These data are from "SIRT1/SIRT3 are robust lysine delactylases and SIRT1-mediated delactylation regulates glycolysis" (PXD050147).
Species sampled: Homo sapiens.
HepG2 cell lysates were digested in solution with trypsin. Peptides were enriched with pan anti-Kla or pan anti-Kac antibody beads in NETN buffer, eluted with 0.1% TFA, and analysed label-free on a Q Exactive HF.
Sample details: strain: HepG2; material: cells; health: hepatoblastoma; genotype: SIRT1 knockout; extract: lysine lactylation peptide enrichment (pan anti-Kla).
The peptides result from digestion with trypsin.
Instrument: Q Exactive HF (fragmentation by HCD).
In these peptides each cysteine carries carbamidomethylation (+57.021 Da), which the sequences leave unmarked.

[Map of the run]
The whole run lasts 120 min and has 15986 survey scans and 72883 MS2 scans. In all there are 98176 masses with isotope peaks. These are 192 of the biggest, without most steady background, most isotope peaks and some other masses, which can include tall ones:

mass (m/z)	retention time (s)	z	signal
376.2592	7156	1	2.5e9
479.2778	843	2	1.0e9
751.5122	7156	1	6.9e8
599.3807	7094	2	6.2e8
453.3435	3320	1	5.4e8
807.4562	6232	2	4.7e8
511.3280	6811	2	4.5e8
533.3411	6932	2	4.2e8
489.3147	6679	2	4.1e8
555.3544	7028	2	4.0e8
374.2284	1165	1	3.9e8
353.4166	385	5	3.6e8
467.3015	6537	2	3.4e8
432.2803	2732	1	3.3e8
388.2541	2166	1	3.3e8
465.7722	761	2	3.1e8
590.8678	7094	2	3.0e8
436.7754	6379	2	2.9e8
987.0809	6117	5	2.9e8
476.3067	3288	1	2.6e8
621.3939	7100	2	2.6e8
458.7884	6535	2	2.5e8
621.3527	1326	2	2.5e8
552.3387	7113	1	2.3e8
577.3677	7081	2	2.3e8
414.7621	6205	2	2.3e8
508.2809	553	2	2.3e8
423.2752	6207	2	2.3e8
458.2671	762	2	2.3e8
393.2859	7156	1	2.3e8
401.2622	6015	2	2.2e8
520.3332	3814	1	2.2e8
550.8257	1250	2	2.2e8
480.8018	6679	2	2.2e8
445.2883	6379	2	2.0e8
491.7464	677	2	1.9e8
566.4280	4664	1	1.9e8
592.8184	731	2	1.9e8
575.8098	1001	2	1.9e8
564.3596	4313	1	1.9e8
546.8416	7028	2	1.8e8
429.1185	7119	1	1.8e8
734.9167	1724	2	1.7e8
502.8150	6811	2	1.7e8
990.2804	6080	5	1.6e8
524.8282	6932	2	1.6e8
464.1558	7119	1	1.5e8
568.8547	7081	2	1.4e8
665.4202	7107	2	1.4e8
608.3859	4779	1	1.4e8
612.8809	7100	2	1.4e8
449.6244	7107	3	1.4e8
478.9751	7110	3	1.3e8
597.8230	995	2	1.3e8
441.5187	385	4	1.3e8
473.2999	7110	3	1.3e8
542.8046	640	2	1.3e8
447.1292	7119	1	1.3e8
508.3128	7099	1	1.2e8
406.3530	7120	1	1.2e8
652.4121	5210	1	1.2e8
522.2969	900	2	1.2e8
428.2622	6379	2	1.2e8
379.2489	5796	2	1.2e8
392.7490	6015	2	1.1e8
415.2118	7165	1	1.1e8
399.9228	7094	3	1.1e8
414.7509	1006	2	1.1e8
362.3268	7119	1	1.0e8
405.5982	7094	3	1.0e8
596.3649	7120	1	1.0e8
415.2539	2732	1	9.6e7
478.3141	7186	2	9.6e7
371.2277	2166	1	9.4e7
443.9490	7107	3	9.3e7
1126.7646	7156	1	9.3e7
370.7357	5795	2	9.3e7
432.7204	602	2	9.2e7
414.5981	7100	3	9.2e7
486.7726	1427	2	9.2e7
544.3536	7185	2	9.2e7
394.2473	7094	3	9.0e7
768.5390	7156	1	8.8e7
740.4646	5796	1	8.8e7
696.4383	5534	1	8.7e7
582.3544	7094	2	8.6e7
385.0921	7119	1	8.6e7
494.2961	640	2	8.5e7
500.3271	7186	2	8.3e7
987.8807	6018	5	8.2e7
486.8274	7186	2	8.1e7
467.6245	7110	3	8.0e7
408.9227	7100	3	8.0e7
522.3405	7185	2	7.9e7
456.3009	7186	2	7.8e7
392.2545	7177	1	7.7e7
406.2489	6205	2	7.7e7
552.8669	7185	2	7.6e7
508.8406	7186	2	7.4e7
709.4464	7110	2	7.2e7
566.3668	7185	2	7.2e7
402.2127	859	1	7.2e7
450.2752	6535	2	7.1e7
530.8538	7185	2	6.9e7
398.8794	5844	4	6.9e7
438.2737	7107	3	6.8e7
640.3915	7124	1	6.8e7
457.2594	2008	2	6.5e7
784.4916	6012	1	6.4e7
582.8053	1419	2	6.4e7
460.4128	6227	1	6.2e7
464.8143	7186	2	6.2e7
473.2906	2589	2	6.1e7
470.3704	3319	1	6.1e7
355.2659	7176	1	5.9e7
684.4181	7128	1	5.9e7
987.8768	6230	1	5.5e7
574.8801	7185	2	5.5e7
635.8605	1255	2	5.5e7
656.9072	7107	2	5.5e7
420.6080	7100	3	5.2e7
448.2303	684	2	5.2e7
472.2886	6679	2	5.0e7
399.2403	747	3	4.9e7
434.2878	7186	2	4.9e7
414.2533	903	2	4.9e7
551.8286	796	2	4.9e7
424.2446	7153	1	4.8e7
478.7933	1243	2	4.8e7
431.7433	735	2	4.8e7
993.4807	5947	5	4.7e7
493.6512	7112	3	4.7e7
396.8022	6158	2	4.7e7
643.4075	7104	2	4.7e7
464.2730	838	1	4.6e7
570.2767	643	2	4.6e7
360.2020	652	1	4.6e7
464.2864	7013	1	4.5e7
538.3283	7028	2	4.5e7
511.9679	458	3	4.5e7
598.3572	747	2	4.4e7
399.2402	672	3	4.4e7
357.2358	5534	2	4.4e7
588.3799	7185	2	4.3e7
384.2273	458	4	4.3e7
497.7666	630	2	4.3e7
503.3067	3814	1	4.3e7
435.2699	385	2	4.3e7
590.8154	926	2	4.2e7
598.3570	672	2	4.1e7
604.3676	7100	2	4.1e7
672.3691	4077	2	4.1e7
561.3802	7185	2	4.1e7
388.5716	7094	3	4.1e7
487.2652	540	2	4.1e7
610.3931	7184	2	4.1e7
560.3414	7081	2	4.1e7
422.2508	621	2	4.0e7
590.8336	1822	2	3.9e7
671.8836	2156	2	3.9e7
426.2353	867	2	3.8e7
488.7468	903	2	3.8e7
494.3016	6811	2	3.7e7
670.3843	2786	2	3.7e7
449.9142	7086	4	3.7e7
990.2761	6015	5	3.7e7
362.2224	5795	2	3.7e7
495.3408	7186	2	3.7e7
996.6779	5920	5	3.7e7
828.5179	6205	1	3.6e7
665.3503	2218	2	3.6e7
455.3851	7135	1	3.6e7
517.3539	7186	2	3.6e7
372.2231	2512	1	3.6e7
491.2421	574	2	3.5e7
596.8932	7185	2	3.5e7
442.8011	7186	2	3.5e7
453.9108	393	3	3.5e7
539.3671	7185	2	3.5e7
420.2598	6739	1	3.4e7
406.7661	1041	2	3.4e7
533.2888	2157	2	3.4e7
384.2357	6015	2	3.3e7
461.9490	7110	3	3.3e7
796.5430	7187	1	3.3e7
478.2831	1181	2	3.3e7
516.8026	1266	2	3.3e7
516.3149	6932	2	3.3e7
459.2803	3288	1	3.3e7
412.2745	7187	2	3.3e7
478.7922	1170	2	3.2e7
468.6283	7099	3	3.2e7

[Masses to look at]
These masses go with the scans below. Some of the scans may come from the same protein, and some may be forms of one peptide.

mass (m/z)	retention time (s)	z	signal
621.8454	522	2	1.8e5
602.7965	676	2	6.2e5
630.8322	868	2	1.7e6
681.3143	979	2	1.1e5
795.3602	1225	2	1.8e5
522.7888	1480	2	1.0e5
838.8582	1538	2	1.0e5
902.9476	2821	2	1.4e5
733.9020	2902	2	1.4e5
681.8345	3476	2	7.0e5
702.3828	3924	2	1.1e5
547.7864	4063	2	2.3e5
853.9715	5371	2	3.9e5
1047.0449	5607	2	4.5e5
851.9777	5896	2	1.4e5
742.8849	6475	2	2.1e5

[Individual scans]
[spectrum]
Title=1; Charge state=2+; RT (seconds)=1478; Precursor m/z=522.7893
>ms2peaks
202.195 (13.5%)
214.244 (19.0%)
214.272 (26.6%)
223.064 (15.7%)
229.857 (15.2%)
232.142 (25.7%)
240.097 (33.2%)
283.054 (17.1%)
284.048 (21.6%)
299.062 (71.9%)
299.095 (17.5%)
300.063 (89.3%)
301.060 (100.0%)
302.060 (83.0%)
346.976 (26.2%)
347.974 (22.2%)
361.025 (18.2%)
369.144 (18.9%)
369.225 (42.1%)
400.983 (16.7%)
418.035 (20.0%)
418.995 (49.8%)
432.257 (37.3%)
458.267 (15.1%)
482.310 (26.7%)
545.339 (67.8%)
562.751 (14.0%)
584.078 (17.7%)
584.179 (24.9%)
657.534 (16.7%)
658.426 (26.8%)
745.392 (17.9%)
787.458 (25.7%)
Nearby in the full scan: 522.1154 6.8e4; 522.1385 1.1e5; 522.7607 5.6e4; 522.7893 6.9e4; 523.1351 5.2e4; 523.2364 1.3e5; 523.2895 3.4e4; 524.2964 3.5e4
Sequences that fit: {"EQEILK(lac)GR": "75%", "EQELLREK": "15%"}
The evidence is split between these peptides.
Source protein: Methylcytosine dioxygenase TET2 (TET2, Q6N021), if the peptide is right
Fragment matches, taking the likeliest candidate: y2 at 232.142, b2-H2O at 240.097, b3-H2O at 369.144, y3 at 432.257, y7 2+ at 458.267, y4 at 545.339, y5 at 658.426, y6 at 787.458

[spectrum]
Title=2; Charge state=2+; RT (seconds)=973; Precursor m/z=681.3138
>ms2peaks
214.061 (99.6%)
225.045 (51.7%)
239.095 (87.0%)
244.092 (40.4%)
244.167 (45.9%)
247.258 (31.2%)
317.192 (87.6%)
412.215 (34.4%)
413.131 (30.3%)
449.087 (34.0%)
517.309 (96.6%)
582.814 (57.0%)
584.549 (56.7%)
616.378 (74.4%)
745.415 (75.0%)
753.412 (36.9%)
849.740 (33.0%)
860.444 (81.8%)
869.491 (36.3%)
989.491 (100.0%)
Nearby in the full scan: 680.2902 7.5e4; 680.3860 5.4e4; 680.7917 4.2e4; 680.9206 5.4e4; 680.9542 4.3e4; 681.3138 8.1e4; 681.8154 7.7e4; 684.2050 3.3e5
Sequences that fit: {"ADGEEDEVK(lac)AAR": "90%"}
Source protein: Spliceosome associated factor 3, U4/U6 recycling protein (SART3, Q15020)
Fragment matches: b3 at 244.092, y3 at 317.192, y4 at 517.309, y5 at 616.378, y6 at 745.415, y7 at 860.444, y8 at 989.491

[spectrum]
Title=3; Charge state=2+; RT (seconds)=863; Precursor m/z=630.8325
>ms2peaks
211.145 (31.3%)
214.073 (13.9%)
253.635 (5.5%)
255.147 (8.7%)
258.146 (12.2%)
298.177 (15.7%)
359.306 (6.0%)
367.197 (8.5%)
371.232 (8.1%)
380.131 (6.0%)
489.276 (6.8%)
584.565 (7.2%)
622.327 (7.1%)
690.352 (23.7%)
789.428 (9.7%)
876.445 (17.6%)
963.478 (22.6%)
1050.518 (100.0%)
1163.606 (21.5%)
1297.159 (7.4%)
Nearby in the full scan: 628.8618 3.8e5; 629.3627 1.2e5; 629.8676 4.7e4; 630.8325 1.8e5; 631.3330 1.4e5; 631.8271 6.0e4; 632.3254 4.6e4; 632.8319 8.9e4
Sequences that fit: {"PLSSSVSNNK(lac)R": "90%"}
Source protein: YTH domain-containing protein 1 (YTHDC1, Q96MU7)
Fragment matches: b2 at 211.145, b3 at 298.177, b4-H2O at 367.197, y3 at 489.276, parent-NH3 2+ at 622.327, y5 at 690.352, y6 at 789.428, y7 at 876.445, y8 at 963.478, y9 at 1050.518, y10 at 1163.606

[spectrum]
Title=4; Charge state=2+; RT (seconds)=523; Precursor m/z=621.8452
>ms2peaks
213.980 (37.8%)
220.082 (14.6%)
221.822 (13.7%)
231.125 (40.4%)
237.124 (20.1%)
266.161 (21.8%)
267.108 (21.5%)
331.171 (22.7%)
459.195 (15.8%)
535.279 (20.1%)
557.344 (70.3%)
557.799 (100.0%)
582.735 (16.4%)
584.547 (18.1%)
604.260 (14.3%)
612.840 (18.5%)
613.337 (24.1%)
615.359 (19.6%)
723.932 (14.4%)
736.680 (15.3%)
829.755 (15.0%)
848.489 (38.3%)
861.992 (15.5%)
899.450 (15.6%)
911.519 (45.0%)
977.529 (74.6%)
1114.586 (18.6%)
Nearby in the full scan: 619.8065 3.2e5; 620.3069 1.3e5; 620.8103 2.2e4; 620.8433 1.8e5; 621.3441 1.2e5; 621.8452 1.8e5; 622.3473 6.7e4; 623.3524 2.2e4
Sequences that fit: {"KHEK(lac)LSSSVR": "40%"}
Source protein: YTH domain-containing protein 1 (YTHDC1, Q96MU7), if the peptide is right
Fragment matches: b2 at 266.161, int(HE) at 267.108, y5 at 535.279, y9 2+ at 557.799, parent-H2O 2+ at 612.840, parent-NH3 2+ at 613.337, y7 at 848.489, y8 at 977.529, y9 at 1114.586

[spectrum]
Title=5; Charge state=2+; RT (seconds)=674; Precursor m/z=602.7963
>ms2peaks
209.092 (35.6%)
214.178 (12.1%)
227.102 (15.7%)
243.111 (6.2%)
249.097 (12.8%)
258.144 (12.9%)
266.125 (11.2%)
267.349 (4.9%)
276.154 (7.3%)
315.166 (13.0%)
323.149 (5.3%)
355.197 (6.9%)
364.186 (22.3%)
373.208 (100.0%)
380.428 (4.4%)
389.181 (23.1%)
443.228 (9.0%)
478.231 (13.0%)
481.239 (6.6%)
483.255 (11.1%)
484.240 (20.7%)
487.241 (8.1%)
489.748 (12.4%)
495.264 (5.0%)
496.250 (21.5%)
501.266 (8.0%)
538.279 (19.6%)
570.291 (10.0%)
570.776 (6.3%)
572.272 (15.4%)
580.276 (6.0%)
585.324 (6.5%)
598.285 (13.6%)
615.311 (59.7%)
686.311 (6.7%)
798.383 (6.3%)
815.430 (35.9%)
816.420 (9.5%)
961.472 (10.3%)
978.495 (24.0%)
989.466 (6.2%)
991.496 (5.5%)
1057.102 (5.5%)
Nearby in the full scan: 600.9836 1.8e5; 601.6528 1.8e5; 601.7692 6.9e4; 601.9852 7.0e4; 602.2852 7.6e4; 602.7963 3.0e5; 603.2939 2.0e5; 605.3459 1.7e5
Sequences that fit: {"EPYK(lac)NQPEK": "90%"}
Source protein: YTH domain-containing protein 1 (YTHDC1, Q96MU7)
Fragment matches: b2-H2O at 209.092, b2 at 227.102, int(NQ) at 243.111, y2-H2O at 258.144, y2 at 276.154, int(K(lac)N) at 315.166, y3-H2O at 355.197, int(YK(lac)) at 364.186, y3 at 373.208, int(K(lac)NQ) at 443.228, int(YK(lac)N) at 478.231, y7-NH3 2+ at 481.239, y4-H2O at 483.255, y4-NH3 at 484.240, y7 2+ at 489.748, y4 at 501.266, y8 2+ at 538.279, b4-H2O at 572.272, y5-NH3 at 598.285, y5 at 615.311, b5-H2O at 686.311, y6 at 815.430, y7-NH3 at 961.472, y7 at 978.495

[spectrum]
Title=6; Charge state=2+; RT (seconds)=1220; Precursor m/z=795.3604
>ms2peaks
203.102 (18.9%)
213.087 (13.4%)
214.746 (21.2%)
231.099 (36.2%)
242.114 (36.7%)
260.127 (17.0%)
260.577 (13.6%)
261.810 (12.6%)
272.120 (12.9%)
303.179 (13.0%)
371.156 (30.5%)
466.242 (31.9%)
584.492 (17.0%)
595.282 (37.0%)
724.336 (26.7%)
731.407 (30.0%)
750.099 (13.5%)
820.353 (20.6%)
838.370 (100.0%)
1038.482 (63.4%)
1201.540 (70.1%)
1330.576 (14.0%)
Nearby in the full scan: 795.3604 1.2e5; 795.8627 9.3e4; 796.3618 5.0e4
Sequences that fit: {"SATEYK(lac)NEEYQR": "75%"}
Source protein: YTH domain-containing protein 1 (YTHDC1, Q96MU7), if the peptide is right
Fragment matches: int(TE-CO) at 203.102, int(TE-H2O) at 213.087, int(TE) at 231.099, b3-H2O at 242.114, b3 at 260.127, y2 at 303.179, b4-H2O at 371.156, y3 at 466.242, y4 at 595.282, y5 at 724.336, y6-H2O at 820.353, y6 at 838.370, y7 at 1038.482, y8 at 1201.540, y9 at 1330.576

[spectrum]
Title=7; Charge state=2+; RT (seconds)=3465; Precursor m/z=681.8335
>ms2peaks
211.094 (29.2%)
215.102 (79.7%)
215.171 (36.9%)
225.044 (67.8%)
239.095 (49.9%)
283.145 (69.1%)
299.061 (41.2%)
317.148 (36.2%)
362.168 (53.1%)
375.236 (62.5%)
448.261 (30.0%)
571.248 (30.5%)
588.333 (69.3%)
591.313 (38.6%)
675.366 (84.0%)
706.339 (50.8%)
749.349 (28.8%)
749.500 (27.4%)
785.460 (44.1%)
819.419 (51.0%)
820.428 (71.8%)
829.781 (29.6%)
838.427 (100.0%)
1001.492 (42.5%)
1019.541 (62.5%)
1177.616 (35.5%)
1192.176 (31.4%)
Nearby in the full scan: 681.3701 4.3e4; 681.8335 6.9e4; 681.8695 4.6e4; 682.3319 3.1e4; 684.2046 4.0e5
Sequences that fit: {"DVFYYSPSGK(lac)K": "85%"}
Source protein: Methyl-CpG-binding domain protein 3 (MBD3, O95983)
Fragment matches: b2 at 215.102, b3 at 362.168, y5 at 588.333, y6 at 675.366, y7 at 838.427, y8 at 1001.492

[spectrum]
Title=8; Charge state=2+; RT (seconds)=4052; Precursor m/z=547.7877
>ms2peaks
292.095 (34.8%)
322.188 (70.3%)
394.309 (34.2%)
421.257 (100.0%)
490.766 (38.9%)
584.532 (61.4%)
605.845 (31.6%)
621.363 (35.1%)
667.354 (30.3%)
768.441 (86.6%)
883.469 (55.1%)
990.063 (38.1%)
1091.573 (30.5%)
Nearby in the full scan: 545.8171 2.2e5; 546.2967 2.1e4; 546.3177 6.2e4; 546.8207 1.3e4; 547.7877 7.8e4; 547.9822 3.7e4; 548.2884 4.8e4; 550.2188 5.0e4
Sequences that fit: {"NPDFK(lac)VFR": "90%"}
Source protein: Spliceosome associated factor 3, U4/U6 recycling protein (SART3, Q15020)
Fragment matches: y2 at 322.188, y3 at 421.257, y7 2+ at 490.766, y5 at 768.441, y6 at 883.469

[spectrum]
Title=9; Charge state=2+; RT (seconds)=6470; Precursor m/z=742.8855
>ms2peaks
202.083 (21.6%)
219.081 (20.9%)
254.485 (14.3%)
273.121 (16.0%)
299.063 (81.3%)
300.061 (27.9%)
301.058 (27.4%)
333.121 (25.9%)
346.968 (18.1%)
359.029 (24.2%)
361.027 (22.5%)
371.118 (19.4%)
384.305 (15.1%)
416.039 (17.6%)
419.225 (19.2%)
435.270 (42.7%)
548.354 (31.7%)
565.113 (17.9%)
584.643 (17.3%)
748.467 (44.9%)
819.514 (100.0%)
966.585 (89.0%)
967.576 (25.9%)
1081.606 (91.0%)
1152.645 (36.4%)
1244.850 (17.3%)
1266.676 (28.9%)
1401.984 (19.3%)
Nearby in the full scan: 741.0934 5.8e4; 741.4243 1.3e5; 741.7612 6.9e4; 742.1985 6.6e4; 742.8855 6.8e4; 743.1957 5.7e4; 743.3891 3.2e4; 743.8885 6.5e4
Sequences that fit: {"MSNADFAK(lac)LFLR": "90%"}
Source protein: Spliceosome associated factor 3, U4/U6 recycling protein (SART3, Q15020)
Fragment matches: int(SN) at 202.083, b2 at 219.081, int(SNA) at 273.121, b3 at 333.121, int(FAK(lac)) at 419.225, y3 at 435.270, y4 at 548.354, y5 at 748.467, y6 at 819.514, y7 at 966.585, y8 at 1081.606, y9 at 1152.645, y10 at 1266.676

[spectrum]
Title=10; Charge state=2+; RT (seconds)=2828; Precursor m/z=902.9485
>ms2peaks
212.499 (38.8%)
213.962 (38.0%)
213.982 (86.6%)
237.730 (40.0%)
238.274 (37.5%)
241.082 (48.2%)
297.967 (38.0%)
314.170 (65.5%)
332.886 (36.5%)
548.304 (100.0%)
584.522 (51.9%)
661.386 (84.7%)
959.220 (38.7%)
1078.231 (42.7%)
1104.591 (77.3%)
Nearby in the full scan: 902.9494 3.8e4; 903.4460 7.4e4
Sequences that fit: {"ALEEEEGGTEVLSK(lac)NK": "40%"}
Source protein: tRNA-dihydrouridine(16/17) synthase [NAD(P)(+)]-like (DUS1L, Q6P1R4), if the peptide is right
Fragment matches: b3 at 314.170, y4 at 548.304, y5 at 661.386, y10 at 1104.591

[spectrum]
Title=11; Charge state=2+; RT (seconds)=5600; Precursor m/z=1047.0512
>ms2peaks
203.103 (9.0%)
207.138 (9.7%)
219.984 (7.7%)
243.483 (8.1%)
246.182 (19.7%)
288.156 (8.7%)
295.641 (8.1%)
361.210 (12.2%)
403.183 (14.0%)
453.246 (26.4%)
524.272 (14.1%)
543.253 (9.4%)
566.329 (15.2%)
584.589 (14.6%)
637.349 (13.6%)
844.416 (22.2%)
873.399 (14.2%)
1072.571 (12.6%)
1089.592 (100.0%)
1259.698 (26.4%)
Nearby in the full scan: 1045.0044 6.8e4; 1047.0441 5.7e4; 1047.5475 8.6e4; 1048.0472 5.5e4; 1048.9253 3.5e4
Sequences that fit: {"TTSK(lac)DGTAGIPNLQLYDVK": "40%"}
Source protein: Eukaryotic translation initiation factor 2A (EIF2A, Q9BY44), if the peptide is right
Fragment matches: b2 at 203.103, y2 at 246.182, int(SK(lac)) at 288.156, y3 at 361.210, int(SK(lac)D) at 403.183, int(PNLQ) at 453.246, y4 at 524.272, int(PNLQL) at 566.329, y5 at 637.349, b9-H2O at 873.399, y9-NH3 at 1072.571, y9 at 1089.592, y11 at 1259.698

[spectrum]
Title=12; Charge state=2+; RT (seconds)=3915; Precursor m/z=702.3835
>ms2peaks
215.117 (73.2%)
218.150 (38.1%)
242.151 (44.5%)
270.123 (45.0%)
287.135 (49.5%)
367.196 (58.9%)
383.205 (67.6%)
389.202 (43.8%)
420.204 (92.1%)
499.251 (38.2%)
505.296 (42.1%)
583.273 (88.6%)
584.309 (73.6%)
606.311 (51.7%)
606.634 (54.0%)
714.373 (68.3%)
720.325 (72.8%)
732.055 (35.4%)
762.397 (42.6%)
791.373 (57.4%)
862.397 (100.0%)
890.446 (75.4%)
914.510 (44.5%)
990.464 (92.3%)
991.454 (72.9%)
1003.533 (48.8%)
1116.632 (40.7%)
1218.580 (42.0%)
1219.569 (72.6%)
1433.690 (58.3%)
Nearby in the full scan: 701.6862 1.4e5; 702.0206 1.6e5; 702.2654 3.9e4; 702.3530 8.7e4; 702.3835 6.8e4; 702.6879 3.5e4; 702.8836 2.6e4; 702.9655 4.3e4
Sequences that fit: {"WTLLQEQK(lac)SAK": "70%", "WTLLQEQKSAK(lac)": "15%"}
The doubt is over which residue is modified.
Source protein: Keratin, type II cytoskeletal 7 (KRT7, P08729) (or a close relative)
Fragment matches, taking the likeliest candidate: y2 at 218.150, b2-H2O at 270.123, b3-H2O at 383.205, int(LQEQ) at 499.251, y4 at 505.296, y6 at 762.397, y7 at 890.446, y8 at 1003.533, y9 at 1116.632

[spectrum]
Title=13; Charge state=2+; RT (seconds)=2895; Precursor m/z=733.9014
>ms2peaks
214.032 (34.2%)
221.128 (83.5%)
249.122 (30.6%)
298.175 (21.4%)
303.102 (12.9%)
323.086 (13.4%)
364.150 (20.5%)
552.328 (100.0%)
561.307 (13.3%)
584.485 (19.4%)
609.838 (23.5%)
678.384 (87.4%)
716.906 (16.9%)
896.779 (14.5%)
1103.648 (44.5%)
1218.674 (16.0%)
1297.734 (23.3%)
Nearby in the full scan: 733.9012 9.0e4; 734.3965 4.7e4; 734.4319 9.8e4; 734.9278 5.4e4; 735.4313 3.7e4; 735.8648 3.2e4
Sequences that fit: {"TFDPSLKPK(lac)YAK": "35%"}
Source protein: tRNA-dihydrouridine(16/17) synthase [NAD(P)(+)]-like (DUS1L, Q6P1R4), if the peptide is right
Fragment matches: a2 at 221.128, b2 at 249.122, int(PK(lac)) at 298.175, b3 at 364.150, y9 2+ at 552.328, y10 2+ at 609.838, y5 at 678.384, y9 at 1103.648, y10 at 1218.674

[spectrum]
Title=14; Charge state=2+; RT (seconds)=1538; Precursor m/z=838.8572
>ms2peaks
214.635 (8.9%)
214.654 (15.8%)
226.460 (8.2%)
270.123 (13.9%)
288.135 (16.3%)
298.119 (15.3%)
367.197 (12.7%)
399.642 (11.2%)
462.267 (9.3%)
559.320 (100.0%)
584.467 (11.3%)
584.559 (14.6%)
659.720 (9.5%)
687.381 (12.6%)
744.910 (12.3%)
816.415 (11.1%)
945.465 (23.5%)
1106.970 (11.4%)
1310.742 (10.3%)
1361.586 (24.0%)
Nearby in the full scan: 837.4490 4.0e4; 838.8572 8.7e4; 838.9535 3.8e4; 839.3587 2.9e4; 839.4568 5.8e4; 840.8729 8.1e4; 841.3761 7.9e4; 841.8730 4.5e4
Sequences that fit: {"EWGDDEEEQPSK(lac)R": "90%"}
Source protein: Spliceosome associated factor 3, U4/U6 recycling protein (SART3, Q15020)
Fragment matches: a2 at 288.135, b2-H2O at 298.119, y3 at 462.267, y4 at 559.320, y5 at 687.381, y6 at 816.415, y7 at 945.465, y11 at 1361.586

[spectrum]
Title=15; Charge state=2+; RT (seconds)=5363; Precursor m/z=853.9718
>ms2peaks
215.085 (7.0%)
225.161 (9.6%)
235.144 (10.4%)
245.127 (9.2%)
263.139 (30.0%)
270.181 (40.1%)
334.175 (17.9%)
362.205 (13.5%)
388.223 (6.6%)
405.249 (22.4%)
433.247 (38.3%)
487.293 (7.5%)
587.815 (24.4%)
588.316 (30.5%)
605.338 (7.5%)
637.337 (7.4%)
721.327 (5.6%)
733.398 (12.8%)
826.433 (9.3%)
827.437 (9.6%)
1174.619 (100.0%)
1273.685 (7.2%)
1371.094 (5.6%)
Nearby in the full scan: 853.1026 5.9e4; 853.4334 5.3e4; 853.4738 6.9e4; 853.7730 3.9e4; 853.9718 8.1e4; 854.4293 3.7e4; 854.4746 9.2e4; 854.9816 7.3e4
Sequences that fit: {"VAVYVPGSK(lac)GAPSFVR as its M+1 isotope": "40%"}
Source protein: Eukaryotic translation initiation factor 2A (EIF2A, Q9BY44), if the peptide is right
Fragment matches: int(VY-CO) at 235.144, int(VY) at 263.139, b3 at 270.181, int(AVY) at 334.175, int(VYV) at 362.205, a4 at 405.249, b4 at 433.247, y11 2+ at 587.815, y5-NH3 at 588.316, y5 at 605.338, y7 at 733.398, y11 at 1174.619, y12 at 1273.685

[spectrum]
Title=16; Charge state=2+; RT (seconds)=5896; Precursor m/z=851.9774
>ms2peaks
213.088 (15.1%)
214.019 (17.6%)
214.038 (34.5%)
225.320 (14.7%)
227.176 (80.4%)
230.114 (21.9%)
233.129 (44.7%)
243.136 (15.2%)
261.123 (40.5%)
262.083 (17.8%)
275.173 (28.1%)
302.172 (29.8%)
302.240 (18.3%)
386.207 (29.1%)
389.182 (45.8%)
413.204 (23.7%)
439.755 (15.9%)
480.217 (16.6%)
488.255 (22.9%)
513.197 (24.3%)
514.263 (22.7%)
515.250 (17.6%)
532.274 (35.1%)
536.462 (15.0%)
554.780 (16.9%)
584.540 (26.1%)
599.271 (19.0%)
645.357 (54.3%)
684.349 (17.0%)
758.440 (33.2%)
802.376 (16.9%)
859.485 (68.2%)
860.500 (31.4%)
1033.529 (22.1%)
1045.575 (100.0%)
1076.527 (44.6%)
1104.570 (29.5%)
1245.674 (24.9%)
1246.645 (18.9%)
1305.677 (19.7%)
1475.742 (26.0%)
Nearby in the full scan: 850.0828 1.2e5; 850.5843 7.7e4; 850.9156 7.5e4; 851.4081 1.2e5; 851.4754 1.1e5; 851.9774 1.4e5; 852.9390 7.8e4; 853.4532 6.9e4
Sequences that fit: {"LLETK(lac)WTLLQEQK as its M+1 isotope": "90%"}
Source protein: Keratin, type II cytoskeletal 7 (KRT7, P08729) (or a close relative)
Fragment matches: b2 at 227.176, int(LE) at 243.136, y2 at 275.173, int(TK(lac)) at 302.172, y3-H2O at 386.207, y4-H2O at 514.263, y4-NH3 at 515.250, y4 at 532.274, y5 at 645.357, y6 at 758.440, y7 at 859.485, y8 at 1045.575, y9 at 1245.674

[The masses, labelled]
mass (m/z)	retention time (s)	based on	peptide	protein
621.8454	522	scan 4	KHEK(lac)LSSSVR (only a guess)	YTHDC1, if the peptide is right
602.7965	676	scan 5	EPYK(lac)NQPEK	YTHDC1
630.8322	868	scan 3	PLSSSVSNNK(lac)R	YTHDC1
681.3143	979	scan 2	ADGEEDEVK(lac)AAR	SART3
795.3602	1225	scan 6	SATEYK(lac)NEEYQR (uncertain)	YTHDC1, if the peptide is right
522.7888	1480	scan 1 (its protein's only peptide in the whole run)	EQEILK(lac)GR (uncertain)	TET2, if the peptide is right (rests on one peptide)
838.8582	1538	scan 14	EWGDDEEEQPSK(lac)R	SART3
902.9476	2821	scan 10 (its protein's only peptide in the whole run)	ALEEEEGGTEVLSK(lac)NK (only a guess)	DUS1L, if the peptide is right (rests on one peptide)
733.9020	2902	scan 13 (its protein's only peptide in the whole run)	TFDPSLKPK(lac)YAK (only a guess)	DUS1L, if the peptide is right (rests on one peptide)
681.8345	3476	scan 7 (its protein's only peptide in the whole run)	DVFYYSPSGK(lac)K	MBD3 (rests on one peptide)
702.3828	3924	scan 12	WTLLQEQK(lac)SAK (site uncertain)	KRT7 (or a close relative)
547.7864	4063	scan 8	NPDFK(lac)VFR	SART3
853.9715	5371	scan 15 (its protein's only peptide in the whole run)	VAVYVPGSK(lac)GAPSFVR as its M+1 isotope (only a guess)	EIF2A, if the peptide is right (rests on one peptide)
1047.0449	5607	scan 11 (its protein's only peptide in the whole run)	TTSK(lac)DGTAGIPNLQLYDVK (only a guess)	EIF2A, if the peptide is right (rests on one peptide)
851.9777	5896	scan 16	LLETK(lac)WTLLQEQK as its M+1 isotope	KRT7 (or a close relative)
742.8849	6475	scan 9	MSNADFAK(lac)LFLR	SART3

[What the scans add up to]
- Scans 2, 8, 9 and 14: 4 peptides of Spliceosome associated factor 3, U4/U6 recycling protein (SART3, Q15020). These scans cover residues 22-33, 632-644, 786-793 and 951-962 of its 963 residues.
- Scans 3 and 5: 2 peptides of YTH domain-containing protein 1 (YTHDC1, Q96MU7). These scans cover residues 73-83 and 124-132 of its 727 residues. Scans 4 and 6 may belong here too.
- Scans 12 and 16: 2 peptides of Keratin, type II cytoskeletal 7 (KRT7, P08729). These scans cover residues 118-133 of its 469 residues.